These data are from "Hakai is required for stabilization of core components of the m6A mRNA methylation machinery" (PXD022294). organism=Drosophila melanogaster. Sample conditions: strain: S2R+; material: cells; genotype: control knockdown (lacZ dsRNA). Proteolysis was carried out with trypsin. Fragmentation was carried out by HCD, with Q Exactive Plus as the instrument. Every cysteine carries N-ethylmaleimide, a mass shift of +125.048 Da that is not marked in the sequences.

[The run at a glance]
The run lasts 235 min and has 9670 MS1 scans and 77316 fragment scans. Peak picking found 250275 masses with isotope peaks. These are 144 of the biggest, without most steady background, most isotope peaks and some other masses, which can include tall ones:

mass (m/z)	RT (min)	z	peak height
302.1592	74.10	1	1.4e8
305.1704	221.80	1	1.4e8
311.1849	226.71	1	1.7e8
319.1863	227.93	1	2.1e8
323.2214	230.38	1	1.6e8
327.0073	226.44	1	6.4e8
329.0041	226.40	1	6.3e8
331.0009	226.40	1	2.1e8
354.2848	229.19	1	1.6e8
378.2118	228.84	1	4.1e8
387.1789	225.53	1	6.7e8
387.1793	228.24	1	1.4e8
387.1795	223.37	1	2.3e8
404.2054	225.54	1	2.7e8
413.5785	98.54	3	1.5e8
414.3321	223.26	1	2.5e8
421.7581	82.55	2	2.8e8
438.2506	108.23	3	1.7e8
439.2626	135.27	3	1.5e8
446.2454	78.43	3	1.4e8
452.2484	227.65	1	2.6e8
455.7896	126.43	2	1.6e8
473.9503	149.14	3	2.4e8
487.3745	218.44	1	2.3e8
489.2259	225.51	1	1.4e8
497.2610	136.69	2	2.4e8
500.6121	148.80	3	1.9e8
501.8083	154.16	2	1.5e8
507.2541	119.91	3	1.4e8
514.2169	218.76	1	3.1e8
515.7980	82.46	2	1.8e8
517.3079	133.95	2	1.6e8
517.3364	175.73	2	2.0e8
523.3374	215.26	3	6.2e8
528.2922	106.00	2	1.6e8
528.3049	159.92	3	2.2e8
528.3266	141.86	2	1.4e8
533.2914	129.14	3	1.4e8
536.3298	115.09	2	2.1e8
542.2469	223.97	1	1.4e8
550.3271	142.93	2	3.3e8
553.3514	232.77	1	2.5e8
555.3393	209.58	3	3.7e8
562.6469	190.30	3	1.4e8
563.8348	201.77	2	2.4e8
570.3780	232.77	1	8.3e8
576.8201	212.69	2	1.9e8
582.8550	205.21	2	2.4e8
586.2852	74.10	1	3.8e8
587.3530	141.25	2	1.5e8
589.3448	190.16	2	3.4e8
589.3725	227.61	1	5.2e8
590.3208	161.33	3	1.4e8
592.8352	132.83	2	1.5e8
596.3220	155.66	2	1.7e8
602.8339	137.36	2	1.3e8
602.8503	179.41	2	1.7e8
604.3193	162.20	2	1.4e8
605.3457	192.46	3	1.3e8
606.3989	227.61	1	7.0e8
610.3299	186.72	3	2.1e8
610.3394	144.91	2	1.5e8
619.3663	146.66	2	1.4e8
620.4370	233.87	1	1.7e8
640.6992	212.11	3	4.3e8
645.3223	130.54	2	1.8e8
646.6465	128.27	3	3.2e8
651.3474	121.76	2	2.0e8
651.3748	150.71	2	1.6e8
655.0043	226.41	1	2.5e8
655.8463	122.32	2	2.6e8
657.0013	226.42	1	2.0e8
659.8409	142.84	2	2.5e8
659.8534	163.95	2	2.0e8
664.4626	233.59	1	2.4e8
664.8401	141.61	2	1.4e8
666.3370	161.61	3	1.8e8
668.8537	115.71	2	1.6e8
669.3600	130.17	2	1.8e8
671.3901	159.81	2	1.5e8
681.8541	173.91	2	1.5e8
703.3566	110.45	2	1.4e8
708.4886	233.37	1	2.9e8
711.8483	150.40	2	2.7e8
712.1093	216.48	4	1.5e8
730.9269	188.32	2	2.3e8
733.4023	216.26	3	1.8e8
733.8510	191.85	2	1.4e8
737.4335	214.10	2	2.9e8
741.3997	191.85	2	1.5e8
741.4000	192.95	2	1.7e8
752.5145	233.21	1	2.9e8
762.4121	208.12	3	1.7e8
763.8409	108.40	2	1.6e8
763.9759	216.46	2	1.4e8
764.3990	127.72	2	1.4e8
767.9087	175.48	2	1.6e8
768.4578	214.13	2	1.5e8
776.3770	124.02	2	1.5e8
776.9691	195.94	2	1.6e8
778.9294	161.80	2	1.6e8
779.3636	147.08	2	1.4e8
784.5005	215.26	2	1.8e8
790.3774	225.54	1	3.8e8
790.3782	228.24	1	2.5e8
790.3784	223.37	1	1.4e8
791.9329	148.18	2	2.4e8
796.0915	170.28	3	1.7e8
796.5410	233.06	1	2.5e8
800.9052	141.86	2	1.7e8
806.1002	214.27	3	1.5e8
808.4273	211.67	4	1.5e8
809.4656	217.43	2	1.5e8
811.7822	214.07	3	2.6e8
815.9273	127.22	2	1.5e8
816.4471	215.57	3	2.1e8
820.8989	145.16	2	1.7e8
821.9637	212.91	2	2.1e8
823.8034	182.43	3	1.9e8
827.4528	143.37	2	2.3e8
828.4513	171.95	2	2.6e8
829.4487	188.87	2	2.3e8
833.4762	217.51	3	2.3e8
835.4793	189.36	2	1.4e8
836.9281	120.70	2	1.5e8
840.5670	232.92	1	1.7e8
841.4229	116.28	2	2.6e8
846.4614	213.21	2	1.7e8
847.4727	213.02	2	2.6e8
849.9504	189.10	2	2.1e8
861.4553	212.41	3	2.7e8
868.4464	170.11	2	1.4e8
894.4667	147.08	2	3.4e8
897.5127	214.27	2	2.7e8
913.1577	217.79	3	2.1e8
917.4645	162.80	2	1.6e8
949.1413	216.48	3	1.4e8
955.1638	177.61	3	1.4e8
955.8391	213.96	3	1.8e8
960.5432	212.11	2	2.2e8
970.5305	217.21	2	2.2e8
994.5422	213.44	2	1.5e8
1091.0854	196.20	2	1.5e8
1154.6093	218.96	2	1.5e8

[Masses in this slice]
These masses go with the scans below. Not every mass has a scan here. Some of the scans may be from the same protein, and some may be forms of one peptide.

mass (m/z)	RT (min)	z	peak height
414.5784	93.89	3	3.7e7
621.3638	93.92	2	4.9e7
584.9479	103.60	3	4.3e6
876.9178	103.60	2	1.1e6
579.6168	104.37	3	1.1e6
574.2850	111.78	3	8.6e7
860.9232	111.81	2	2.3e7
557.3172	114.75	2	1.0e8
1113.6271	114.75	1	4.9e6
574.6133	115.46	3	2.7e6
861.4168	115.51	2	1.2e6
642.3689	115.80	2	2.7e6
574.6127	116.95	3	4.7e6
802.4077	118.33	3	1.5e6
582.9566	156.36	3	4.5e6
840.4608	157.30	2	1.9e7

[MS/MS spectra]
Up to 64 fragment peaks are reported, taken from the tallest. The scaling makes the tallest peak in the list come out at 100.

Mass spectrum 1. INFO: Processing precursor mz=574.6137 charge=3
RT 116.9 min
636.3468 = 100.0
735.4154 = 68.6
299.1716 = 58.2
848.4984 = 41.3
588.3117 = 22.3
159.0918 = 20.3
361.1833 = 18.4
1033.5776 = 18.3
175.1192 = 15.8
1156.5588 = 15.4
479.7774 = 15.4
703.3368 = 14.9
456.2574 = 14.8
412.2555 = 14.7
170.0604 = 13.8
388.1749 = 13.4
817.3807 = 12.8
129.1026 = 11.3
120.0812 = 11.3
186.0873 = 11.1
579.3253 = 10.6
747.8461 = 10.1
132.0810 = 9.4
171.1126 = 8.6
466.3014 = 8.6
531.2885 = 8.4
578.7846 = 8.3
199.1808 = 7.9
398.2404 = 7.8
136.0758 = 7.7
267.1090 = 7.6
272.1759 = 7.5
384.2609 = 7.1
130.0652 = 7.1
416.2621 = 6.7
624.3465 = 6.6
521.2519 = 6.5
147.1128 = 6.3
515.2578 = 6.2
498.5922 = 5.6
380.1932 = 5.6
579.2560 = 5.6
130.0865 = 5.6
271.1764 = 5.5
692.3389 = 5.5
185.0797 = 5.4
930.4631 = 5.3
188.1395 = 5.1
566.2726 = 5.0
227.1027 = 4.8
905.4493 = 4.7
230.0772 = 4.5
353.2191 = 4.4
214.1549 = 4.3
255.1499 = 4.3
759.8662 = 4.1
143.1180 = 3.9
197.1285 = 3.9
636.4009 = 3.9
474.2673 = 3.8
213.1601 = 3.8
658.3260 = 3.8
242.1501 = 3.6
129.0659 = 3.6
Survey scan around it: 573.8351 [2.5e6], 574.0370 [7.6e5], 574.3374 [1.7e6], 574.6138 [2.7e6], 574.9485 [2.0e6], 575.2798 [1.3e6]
Potential peptides:
  WLQ[Deamidated]HPEINDGGLGER 95%
Marked peaks: 159.0918 is Imm-W; 175.1192 is y1+; 230.0772 is int(DGG); 272.1759 is a2+; 361.1833 is y3+; 380.1932 is int(LQ[Deamidated]H); 388.1749 is b6-NH3++; 456.2574 is y4-H2O+; 474.2673 is y4+; 521.2519 is y10-H2O++; 531.2885 is y5+; 566.2726 is b4+; 578.7846 is y11++; 588.3117 is y6+; 703.3368 is y7+; 759.8662 is y14-NH3++; 817.3807 is y8+; 905.4493 is b7+; 930.4631 is y9+; 1156.5588 is y11+

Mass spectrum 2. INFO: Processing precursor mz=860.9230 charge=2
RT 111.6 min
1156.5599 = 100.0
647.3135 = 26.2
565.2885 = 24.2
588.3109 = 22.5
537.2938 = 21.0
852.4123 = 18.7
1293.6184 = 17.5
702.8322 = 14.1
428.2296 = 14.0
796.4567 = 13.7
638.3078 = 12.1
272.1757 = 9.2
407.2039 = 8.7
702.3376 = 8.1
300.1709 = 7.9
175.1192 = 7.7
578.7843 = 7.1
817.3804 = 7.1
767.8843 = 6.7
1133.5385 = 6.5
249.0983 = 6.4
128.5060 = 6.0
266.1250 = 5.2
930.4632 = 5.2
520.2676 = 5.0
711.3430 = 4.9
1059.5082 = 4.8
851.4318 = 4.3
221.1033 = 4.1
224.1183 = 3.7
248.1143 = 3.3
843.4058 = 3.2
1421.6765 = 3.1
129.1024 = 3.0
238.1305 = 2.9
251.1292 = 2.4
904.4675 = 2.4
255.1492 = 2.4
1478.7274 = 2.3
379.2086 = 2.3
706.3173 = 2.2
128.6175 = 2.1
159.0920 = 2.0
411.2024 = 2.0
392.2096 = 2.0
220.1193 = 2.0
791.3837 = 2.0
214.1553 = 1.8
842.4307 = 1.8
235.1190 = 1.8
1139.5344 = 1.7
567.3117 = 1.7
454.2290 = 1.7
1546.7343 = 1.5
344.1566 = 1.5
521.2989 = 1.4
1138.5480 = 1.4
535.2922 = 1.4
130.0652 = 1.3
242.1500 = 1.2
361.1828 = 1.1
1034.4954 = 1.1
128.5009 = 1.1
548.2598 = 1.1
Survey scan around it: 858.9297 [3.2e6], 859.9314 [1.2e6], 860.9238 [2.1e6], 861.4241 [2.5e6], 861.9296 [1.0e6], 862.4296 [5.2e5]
Compared with scan 1, this peptide measures about 0.99 Da lighter. Shared peaks include that scan's y1+, y3+, y6+, y8+, y9+, y11+ and y11++. Shifted by that mass: scan 1's b4+ to 565.2885, b7+ to 904.4675.
Potential peptides:
  WLQHPEINDGGLGER 99%
Marked peaks: 159.0920 is Imm-W; 175.1192 is y1+; 214.1553 is int(LQ-CO); 235.1190 is int(HP); 238.1305 is int(QH-CO); 242.1500 is int(LQ); 266.1250 is int(QH); 272.1757 is a2+; 300.1709 is b2+; 344.1566 is y3-NH3+; 361.1828 is y3+; 379.2086 is int(LQH); 411.2024 is b3-NH3+; 428.2296 is b3+; 454.2290 is int(PEIN); 537.2938 is a4+; 548.2598 is b4-NH3+; 565.2885 is b4+; 578.7843 is y11++; 588.3109 is y6+; 638.3078 is y12-H2O++; 647.3135 is y12++; 702.3376 is y13-H2O++; 702.8322 is y13-NH3++; 711.3430 is y13++; 767.8843 is y14++; 791.3837 is b6+; 817.3804 is y8+; 852.4123 is precursor-NH3++; 904.4675 is b7+; 930.4632 is y9+; 1059.5082 is y10+; 1133.5385 is b9+; 1138.5480 is y11-H2O+; 1139.5344 is y11-NH3+; 1156.5599 is y11+; 1293.6184 is y12+; 1421.6765 is y13+; 1546.7343 is b14+

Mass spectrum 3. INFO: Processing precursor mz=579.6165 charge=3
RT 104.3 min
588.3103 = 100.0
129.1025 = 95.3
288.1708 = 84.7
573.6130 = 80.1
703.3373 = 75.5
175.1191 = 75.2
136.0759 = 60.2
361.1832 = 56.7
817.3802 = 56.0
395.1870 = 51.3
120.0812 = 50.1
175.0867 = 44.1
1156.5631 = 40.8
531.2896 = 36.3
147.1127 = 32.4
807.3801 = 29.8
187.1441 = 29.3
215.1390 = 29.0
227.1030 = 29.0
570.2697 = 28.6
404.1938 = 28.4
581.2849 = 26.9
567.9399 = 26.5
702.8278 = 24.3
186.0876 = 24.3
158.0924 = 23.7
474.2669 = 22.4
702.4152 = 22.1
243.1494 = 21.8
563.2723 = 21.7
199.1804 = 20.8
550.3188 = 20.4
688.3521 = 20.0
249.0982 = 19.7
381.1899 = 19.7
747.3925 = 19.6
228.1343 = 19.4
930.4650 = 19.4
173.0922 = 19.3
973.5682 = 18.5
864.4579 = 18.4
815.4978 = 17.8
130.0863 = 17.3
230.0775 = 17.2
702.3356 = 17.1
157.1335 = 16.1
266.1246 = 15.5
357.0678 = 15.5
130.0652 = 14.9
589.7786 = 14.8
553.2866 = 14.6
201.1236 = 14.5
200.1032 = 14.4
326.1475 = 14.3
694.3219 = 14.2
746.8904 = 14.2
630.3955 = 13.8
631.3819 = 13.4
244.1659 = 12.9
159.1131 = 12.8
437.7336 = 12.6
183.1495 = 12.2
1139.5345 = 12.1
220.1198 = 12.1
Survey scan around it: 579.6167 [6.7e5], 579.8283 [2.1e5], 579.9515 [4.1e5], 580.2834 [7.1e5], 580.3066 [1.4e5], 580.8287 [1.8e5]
Relative to scan 2, this peptide measures about 16.00 Da heavier. Shared peaks include that scan's y1+, y3+, y6+, y8+, y9+ and y11+. Shifted by that mass: scan 2's b4+ to 581.2849, b6+ to 807.3801.
Potential peptides:
  W[Oxidation]LQHPEINDGGLGER 65%
  WLQH[Oxidation]PEINDGGLGER 5%
  something unlisted 30%
The doubt is over which residue is modified.
Marked peaks under the best match: 158.0924 is y1-NH3+; 175.0867 is a1+; 175.1191 is y1+; 227.1030 is int(PE); 228.1343 is int(IN); 230.0775 is int(ND); 266.1246 is int(QH); 288.1708 is a2+; 361.1832 is y3+; 395.1870 is b6-H2O++; 404.1938 is b6++; 474.2669 is y4+; 531.2896 is y5+; 553.2866 is a4+; 563.2723 is b4-H2O+; 570.2697 is y11-NH3++; 573.6130 is precursor-H2O+++; 581.2849 is b4+; 588.3103 is y6+; 702.3356 is y13-H2O++; 702.8278 is y13-NH3++; 703.3373 is y7+; 807.3801 is b6+; 817.3802 is y8+; 930.4650 is y9+; 1139.5345 is y11-NH3+; 1156.5631 is y11+

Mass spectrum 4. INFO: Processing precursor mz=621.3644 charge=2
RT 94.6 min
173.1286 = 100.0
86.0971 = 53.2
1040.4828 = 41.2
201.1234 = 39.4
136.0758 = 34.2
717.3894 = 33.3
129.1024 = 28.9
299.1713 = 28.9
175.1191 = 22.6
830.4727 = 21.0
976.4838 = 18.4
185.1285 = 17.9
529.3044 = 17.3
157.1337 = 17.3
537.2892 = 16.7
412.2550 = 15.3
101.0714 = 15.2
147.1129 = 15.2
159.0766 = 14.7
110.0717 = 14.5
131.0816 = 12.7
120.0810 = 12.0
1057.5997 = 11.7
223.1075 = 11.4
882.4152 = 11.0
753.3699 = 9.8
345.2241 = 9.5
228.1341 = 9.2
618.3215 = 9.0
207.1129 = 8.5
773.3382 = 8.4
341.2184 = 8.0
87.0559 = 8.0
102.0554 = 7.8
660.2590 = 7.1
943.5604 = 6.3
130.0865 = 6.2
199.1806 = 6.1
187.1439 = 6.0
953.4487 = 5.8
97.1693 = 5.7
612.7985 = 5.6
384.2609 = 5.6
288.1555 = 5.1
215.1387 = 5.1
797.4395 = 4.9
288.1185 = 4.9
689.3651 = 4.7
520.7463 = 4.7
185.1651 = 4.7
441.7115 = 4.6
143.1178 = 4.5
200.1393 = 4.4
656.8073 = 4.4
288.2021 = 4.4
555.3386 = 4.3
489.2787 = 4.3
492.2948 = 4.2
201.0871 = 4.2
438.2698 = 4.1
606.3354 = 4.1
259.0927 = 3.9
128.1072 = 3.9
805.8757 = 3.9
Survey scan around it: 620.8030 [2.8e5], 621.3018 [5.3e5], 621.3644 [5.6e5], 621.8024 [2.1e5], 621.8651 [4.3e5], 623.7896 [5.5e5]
Potential peptides:
  AINLIVEEGRK 99%
Marked peaks: 86.0971 is Imm-L/I; 87.0559 is Imm-N; 102.0554 is Imm-E; 129.1024 is y1-H2O+; 130.0865 is y1-NH3+; 147.1129 is y1+; 157.1337 is a2+; 185.1285 is b2+; 299.1713 is b3+; 341.2184 is int(INL); 384.2609 is a4+; 412.2550 is b4+; 489.2787 is y4+; 529.3044 is y9++; 618.3215 is y5+; 717.3894 is y6+; 830.4727 is y7+; 943.5604 is y8+; 1057.5997 is y9+
Probably mixed in: TVSAEM[Oxidation]NFGIR (2+, m/z 620.80): 175.1191 is y1+; 201.1234 is b2+; 288.1555 is b3+; 288.2021 is y2+; 345.2241 is y3+; 492.2948 is y4+; 606.3354 is y5+; 753.3699 is y6+; 882.4152 is y7+; 953.4487 is y8+; 1040.4828 is y9+

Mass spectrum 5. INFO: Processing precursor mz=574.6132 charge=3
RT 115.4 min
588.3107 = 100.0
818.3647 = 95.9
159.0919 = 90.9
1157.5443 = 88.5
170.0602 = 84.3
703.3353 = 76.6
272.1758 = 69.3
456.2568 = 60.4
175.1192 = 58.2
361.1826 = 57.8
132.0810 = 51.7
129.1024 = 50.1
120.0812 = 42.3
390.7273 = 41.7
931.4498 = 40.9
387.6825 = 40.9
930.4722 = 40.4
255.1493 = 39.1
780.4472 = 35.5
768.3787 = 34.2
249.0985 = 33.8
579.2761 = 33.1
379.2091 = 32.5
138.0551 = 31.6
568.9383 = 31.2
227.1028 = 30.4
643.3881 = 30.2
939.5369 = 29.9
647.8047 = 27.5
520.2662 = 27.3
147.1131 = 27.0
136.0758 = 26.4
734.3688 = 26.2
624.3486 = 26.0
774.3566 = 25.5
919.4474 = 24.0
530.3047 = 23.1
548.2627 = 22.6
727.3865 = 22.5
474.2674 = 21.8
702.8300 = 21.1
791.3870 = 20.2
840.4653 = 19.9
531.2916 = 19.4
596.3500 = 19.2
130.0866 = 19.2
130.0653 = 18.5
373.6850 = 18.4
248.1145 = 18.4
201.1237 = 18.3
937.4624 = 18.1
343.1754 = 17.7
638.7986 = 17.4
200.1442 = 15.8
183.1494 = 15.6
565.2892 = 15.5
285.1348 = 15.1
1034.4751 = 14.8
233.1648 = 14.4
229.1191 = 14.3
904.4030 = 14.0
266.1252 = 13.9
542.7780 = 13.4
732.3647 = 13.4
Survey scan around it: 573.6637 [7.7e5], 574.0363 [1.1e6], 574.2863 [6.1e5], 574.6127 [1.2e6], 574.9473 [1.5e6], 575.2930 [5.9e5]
The same precursor as scan 1. A modification may sit on another residue here, which would move the fragments between the two sites. Recurring here: scan 1's y1+, y3+, y4+, y5+, y6+ and y7+.
Potential peptides:
  WLQHPEIN[Deamidated]DGGLGER 99%
Marked peaks: 159.0919 is Imm-W; 175.1192 is y1+; 201.1237 is int(IN[Deamidated]-CO); 227.1028 is int(PE); 229.1191 is int(IN[Deamidated]); 266.1252 is int(QH); 272.1758 is a2+; 343.1754 is y3-H2O+; 361.1826 is y3+; 379.2091 is int(LQH); 387.6825 is b6-NH3++; 456.2568 is y4-H2O+; 474.2674 is y4+; 531.2916 is y5+; 548.2627 is b4-NH3+; 565.2892 is b4+; 568.9383 is precursor-NH3+++; 579.2761 is y11++; 588.3107 is y6+; 638.7986 is y12-H2O++; 647.8047 is y12++; 702.8300 is y13-H2O++; 703.3353 is y7+; 768.3787 is y14++; 774.3566 is b14++; 791.3870 is b6+; 818.3647 is y8+; 931.4498 is y9+; 1157.5443 is y11+

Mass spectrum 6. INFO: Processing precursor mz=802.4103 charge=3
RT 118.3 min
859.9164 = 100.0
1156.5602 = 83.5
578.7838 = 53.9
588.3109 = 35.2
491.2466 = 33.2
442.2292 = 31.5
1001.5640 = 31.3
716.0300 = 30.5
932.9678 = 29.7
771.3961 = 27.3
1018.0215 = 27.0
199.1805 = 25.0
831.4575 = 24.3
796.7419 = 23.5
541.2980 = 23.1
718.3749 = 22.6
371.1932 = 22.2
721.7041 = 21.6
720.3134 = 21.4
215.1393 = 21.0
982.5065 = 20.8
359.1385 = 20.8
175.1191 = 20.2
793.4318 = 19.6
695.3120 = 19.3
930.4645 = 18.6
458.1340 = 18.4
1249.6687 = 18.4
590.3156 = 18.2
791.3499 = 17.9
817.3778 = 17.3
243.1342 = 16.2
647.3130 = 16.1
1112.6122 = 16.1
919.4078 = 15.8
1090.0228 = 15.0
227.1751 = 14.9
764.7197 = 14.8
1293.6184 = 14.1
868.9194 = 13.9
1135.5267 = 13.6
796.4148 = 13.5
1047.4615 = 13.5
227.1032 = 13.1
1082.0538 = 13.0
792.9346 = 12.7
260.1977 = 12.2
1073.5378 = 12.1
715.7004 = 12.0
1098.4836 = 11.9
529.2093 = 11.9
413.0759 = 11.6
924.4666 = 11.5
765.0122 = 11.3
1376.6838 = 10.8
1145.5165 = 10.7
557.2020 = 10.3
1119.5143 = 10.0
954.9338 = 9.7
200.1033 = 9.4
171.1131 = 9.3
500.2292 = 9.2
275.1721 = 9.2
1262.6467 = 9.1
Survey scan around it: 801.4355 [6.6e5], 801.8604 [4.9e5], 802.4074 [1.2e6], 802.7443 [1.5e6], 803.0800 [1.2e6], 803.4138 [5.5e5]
Relative to scan 2, this peptide measures about 684.38 Da heavier. Shared peaks include scan 2's y1+, y6+, y8+, y9+, y11+, y11++, y12+ and y12++. Shifted by that mass: scan 2's b3+ to 1112.6122 (b9+ here), b4+ to 1249.6687 (b10+ here).
Potential peptides:
  LEQAVKW[Oxidation]LQHPEINDGGLGER 70%
  something unlisted 30%
Marked peaks: 171.1131 is int(AV); 175.1191 is y1+; 200.1033 is int(QA); 215.1393 is a2+; 227.1032 is int(PE); 243.1342 is b2+; 371.1932 is b3+; 442.2292 is b4+; 541.2980 is b5+; 578.7838 is y11++; 588.3109 is y6+; 647.3130 is y12++; 721.7041 is y19+++; 764.7197 is y20+++; 796.4148 is precursor-H2O+++; 796.7419 is precursor-NH3+++; 817.3778 is y8+; 859.9164 is y15-H2O++; 868.9194 is y15++; 930.4645 is y9+; 932.9678 is y16++; 982.5065 is y17++; 1018.0215 is y18++; 1073.5378 is y19-NH3++; 1082.0538 is y19++; 1112.6122 is b9+; 1156.5602 is y11+; 1249.6687 is b10+; 1293.6184 is y12+

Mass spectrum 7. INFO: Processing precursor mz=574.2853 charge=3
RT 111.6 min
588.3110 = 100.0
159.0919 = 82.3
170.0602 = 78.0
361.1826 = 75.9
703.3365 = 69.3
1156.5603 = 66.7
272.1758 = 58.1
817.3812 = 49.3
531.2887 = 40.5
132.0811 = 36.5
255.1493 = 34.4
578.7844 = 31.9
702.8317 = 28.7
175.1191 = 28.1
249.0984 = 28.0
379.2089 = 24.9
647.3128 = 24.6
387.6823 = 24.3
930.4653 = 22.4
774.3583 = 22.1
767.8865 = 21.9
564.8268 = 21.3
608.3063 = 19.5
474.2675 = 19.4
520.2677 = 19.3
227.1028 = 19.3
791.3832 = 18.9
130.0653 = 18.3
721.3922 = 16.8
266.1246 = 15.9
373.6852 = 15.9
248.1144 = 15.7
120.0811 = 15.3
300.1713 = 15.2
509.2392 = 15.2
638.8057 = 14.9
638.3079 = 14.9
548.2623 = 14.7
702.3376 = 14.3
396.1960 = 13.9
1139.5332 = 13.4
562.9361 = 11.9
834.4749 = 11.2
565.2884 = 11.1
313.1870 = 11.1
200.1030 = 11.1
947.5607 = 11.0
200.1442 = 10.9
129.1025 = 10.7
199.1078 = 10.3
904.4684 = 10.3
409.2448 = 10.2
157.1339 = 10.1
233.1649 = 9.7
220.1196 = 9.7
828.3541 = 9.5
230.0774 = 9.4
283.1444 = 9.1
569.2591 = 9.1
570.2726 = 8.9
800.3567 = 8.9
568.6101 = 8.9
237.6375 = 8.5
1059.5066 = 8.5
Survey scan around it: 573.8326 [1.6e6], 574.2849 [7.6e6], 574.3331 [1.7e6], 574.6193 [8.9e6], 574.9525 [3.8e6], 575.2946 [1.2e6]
The same neutral mass as scan 2, in a different charge state and at about the same time. The peaks in common include that scan's y6+, y8+, y9+, y10+, y11+, y11++, y12++ and y14++.
Potential peptides:
  WLQHPEINDGGLGER 99%
Marked peaks: 159.0919 is Imm-W; 175.1191 is y1+; 199.1078 is int(PE-CO); 227.1028 is int(PE); 230.0774 is int(ND); 237.6375 is y4++; 266.1246 is int(QH); 272.1758 is a2+; 283.1444 is b4++; 300.1713 is b2+; 361.1826 is y3+; 379.2089 is int(LQH); 387.6823 is b6-NH3++; 396.1960 is b6++; 474.2675 is y4+; 531.2887 is y5+; 548.2623 is b4-NH3+; 565.2884 is b4+; 568.6101 is precursor-NH3+++; 569.2591 is int(PEIND); 570.2726 is y11-NH3++; 578.7844 is y11++; 588.3110 is y6+; 638.3079 is y12-H2O++; 638.8057 is y12-NH3++; 647.3128 is y12++; 702.3376 is y13-H2O++; 702.8317 is y13-NH3++; 703.3365 is y7+; 767.8865 is y14++; 774.3583 is b6-NH3+; 791.3832 is b6+; 800.3567 is y8-NH3+; 817.3812 is y8+; 904.4684 is b7+; 930.4653 is y9+; 1059.5066 is y10+; 1139.5332 is y11-NH3+; 1156.5603 is y11+

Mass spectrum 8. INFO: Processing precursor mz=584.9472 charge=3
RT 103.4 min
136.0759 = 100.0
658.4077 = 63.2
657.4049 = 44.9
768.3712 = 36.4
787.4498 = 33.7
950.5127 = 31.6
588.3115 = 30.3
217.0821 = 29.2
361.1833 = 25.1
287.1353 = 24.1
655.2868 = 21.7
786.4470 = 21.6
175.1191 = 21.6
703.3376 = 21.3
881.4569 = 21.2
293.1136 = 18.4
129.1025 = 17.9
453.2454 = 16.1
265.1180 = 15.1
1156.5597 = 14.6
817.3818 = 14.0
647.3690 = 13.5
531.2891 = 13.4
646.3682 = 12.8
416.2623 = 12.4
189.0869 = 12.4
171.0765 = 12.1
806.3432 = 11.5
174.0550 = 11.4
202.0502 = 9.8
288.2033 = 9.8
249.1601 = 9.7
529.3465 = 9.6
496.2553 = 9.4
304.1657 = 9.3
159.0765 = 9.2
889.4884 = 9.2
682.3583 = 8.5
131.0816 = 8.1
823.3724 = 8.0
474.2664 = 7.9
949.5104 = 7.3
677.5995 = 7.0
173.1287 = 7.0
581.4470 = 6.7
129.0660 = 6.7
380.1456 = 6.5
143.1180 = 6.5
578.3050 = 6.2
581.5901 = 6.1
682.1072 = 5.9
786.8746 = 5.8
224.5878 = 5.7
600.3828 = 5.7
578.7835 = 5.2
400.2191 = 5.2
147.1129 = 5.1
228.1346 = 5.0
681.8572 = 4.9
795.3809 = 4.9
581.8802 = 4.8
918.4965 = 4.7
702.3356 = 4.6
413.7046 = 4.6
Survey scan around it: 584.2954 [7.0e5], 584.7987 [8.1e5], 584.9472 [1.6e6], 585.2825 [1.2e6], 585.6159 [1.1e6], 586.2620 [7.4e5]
Relative to scan 7, this peptide measures about 31.99 Da heavier. Shared peaks include scan 7's y3+, y4+, y5+, y6+, y7+, y8+, y11+ and y11++. Shifted by that mass: scan 7's b6+ to 823.3724.
Potential peptides:
  W[Dioxidation]LQHPEINDGGLGER 90%
Marked peaks: 175.1191 is y1+; 228.1346 is int(GGL); 287.1353 is y2-NH3+; 304.1657 is y2+; 361.1833 is y3+; 474.2664 is y4+; 531.2891 is y5+; 578.7835 is y11++; 588.3115 is y6+; 702.3356 is y13-H2O++; 703.3376 is y7+; 795.3809 is a6+; 806.3432 is b6-NH3+; 817.3818 is y8+; 823.3724 is b6+; 1156.5597 is y11+

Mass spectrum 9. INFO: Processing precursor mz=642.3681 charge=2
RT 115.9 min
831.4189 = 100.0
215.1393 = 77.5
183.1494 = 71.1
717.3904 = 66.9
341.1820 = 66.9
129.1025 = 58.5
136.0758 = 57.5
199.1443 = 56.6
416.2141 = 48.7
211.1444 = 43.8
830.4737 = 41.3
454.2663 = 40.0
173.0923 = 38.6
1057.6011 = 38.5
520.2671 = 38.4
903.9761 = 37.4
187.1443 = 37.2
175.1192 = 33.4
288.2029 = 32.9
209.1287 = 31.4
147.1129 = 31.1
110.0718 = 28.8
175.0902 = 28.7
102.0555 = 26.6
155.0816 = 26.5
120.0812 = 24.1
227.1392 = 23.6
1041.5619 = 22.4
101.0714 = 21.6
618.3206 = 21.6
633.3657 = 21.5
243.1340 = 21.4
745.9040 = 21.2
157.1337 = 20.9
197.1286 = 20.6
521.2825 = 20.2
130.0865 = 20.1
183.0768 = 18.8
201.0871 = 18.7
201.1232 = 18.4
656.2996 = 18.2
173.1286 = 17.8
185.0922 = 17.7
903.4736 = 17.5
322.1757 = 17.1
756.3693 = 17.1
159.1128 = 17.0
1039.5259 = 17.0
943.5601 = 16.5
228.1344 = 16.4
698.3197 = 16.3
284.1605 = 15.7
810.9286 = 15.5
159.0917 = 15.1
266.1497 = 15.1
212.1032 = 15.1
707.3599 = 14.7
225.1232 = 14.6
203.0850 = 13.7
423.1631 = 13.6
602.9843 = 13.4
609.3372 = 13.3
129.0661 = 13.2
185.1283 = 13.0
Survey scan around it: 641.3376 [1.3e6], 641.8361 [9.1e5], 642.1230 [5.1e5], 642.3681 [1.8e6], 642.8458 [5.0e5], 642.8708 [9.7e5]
Compared with scan 4, this peptide measures about 42.01 Da heavier. Recurring here: that scan's y1+, y5+, y6+, y7+, y8+ and y9+. Moved by the same mass: that scan's b2+ to 227.1392, b3+ to 341.1820, b4+ to 454.2663.
Potential peptides:
  [Acetyl]-AINLIVEEGRK 80%
  something unlisted 20%
Marked peaks: 102.0555 is Imm-E; 129.1025 is y1-H2O+; 130.0865 is y1-NH3+; 147.1129 is y1+; 199.1443 is a2+; 209.1287 is b2-H2O+; 227.1392 is b2+; 341.1820 is b3+; 454.2663 is b4+; 618.3206 is y5+; 633.3657 is precursor-H2O++; 717.3904 is y6+; 830.4737 is y7+; 943.5601 is y8+; 1057.6011 is y9+

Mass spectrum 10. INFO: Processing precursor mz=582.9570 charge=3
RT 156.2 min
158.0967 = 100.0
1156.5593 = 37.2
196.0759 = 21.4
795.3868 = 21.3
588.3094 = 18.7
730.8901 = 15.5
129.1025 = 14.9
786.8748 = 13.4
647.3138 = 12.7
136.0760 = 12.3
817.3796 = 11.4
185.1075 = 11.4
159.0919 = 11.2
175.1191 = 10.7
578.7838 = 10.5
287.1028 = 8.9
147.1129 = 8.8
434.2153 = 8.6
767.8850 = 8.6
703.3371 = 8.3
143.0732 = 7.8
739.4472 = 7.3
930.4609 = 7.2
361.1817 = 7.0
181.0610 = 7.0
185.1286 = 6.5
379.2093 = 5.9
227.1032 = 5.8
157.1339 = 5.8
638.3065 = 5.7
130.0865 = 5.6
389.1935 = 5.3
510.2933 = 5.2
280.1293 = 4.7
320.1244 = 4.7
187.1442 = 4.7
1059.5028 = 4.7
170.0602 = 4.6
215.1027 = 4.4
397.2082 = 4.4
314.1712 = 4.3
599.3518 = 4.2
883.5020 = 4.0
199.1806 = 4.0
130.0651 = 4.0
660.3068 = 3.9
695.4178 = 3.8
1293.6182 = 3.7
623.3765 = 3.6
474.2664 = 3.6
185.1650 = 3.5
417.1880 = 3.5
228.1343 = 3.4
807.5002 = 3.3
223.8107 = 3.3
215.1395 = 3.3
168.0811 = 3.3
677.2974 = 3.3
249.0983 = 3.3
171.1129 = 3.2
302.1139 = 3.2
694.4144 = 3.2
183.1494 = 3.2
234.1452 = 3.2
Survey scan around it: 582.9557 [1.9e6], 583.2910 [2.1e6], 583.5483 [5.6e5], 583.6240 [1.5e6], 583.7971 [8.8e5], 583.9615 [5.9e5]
Compared with scan 7, the neutral mass is about 26.02 Da heavier. The peaks in common include that scan's y7+, y8+, y9+, y10+, y11+, y11++, y12++ and y14++.
Potential peptides:
  [Delta:H(2)C(2)]-WLQHPEINDGGLGER 80%
  something unlisted 20%
Marked peaks: 159.0919 is Imm-W; 175.1191 is y1+; 185.1075 is a1+; 228.1343 is int(GGL); 361.1817 is y3+; 379.2093 is int(LQH); 474.2664 is y4+; 578.7838 is y11++; 588.3094 is y6+; 638.3065 is y12-H2O++; 647.3138 is y12++; 703.3371 is y7+; 767.8850 is y14++; 786.8748 is b14++; 817.3796 is y8+; 930.4609 is y9+; 1059.5028 is y10+; 1156.5593 is y11+; 1293.6182 is y12+

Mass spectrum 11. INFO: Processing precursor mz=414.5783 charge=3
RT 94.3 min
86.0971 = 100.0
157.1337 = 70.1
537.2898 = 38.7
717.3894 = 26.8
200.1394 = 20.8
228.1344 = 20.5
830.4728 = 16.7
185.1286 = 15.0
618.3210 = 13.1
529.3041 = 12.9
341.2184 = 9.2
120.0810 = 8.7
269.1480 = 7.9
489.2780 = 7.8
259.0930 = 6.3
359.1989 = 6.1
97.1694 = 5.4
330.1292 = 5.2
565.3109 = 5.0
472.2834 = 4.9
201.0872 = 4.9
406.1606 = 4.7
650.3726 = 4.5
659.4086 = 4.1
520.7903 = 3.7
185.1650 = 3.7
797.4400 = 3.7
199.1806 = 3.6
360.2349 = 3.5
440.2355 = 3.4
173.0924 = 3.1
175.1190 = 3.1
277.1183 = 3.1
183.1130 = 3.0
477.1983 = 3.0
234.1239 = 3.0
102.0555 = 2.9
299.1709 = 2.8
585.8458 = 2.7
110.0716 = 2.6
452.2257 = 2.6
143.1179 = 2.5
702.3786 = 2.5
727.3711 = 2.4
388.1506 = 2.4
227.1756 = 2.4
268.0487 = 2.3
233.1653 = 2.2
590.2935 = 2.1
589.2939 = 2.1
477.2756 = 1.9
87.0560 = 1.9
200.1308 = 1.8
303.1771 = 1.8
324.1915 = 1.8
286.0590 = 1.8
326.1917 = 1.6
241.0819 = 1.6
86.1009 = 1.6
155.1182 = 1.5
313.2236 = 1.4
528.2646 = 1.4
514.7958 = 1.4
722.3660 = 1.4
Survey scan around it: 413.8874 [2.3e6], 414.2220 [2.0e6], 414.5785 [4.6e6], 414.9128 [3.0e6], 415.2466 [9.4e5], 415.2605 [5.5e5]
The same neutral mass as scan 4, in a different charge state and at about the same time. The peaks in common include that scan's b2+, b3+, y4+, y5+, y6+, y7+ and y9++.
Potential peptides:
  AINLIVEEGRK 99%
Marked peaks: 86.0971 is Imm-L/I; 87.0560 is Imm-N; 102.0555 is Imm-E; 157.1337 is a2+; 185.1286 is b2+; 199.1806 is int(LI-CO); 200.1394 is int(IN-CO); 227.1756 is int(LI); 228.1344 is int(IN); 241.0819 is int(EE-H2O); 259.0930 is int(EE); 299.1709 is b3+; 341.2184 is int(INL); 359.1989 is y6++; 360.2349 is y3+; 472.2834 is y8++; 489.2780 is y4+; 520.7903 is y9-NH3++; 529.3041 is y9++; 585.8458 is y10++; 618.3210 is y5+; 717.3894 is y6+; 830.4728 is y7+

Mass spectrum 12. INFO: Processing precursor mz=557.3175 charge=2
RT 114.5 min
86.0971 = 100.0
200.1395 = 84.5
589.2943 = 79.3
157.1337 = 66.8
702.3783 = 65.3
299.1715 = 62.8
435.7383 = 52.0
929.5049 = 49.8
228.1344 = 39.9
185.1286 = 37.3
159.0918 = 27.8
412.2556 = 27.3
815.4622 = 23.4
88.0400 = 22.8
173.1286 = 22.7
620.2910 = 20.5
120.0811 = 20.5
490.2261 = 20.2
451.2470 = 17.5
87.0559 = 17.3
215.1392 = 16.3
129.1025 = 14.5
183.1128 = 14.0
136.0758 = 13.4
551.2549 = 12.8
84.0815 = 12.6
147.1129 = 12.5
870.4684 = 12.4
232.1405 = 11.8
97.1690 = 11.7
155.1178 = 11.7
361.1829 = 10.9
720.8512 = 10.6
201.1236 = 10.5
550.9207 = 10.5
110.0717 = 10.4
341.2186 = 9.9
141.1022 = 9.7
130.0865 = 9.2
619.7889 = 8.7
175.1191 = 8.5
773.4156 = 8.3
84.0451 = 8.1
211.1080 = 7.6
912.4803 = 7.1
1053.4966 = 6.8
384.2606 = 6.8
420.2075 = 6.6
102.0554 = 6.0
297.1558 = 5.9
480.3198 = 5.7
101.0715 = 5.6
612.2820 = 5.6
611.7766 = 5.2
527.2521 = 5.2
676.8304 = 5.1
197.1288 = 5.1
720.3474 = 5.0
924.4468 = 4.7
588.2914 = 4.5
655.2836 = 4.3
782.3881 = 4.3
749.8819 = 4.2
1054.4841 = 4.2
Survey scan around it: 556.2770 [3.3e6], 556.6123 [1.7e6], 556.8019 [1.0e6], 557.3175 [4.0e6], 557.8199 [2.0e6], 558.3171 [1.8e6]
Relative to scan 11, the neutral mass is about 128.09 Da lighter. Shared peaks include scan 11's b2+ and b3+. Moved by the same mass: scan 11's y3+ to 232.1405 (y2+ here), y4+ to 361.1829 (y3+ here), y5+ to 490.2261 (y4+ here), y6+ to 589.2943 (y5+ here), y7+ to 702.3783 (y6+ here).
Potential peptides:
  AINLIVEEGR 99%
Marked peaks: 84.0451 is Imm-E-H2O; 86.0971 is Imm-L/I; 87.0559 is Imm-N; 102.0554 is Imm-E; 157.1337 is a2+; 175.1191 is y1+; 185.1286 is b2+; 200.1395 is int(IN-CO); 228.1344 is int(IN); 232.1405 is y2+; 299.1715 is b3+; 341.2186 is int(INL); 361.1829 is y3+; 384.2606 is a4+; 412.2556 is b4+; 490.2261 is y4+; 589.2943 is y5+; 702.3783 is y6+; 815.4622 is y7+; 912.4803 is y8-NH3+; 929.5049 is y8+

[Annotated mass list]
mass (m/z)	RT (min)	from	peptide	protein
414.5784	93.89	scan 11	AINLIVEEGRK	Vinc
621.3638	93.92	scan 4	AINLIVEEGRK	Vinc
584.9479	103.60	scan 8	W[Dioxidation]LQHPEINDGGLGER	Vinc
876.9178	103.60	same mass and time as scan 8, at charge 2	W[Dioxidation]LQHPEINDGGLGER	Vinc
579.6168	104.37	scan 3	W[Oxidation]LQHPEINDGGLGER (uncertain)	Vinc, if the peptide is right
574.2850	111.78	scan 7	WLQHPEINDGGLGER	Vinc
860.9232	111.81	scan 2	WLQHPEINDGGLGER	Vinc
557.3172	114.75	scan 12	AINLIVEEGR	Vinc
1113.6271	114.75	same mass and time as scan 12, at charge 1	AINLIVEEGR	Vinc
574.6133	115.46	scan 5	WLQHPEIN[Deamidated]DGGLGER	Vinc
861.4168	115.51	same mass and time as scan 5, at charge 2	WLQHPEIN[Deamidated]DGGLGER	Vinc
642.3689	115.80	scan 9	[Acetyl]-AINLIVEEGRK (uncertain)	Vinc, if the peptide is right
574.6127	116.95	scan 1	WLQ[Deamidated]HPEINDGGLGER	Vinc
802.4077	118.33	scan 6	LEQAVKW[Oxidation]LQHPEINDGGLGER (uncertain)	Vinc, if the peptide is right
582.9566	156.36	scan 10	[Delta:H(2)C(2)]-WLQHPEINDGGLGER (uncertain)	Vinc, if the peptide is right
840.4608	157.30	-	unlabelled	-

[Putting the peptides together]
- Scans 1, 2, 4, 5, 7, 8, 11 and 12: 3 peptides of Vinculin (Vinc, O46037). These scans cover residues 395-420 of its 961 residues. Scans 3, 6, 9 and 10 may belong here too.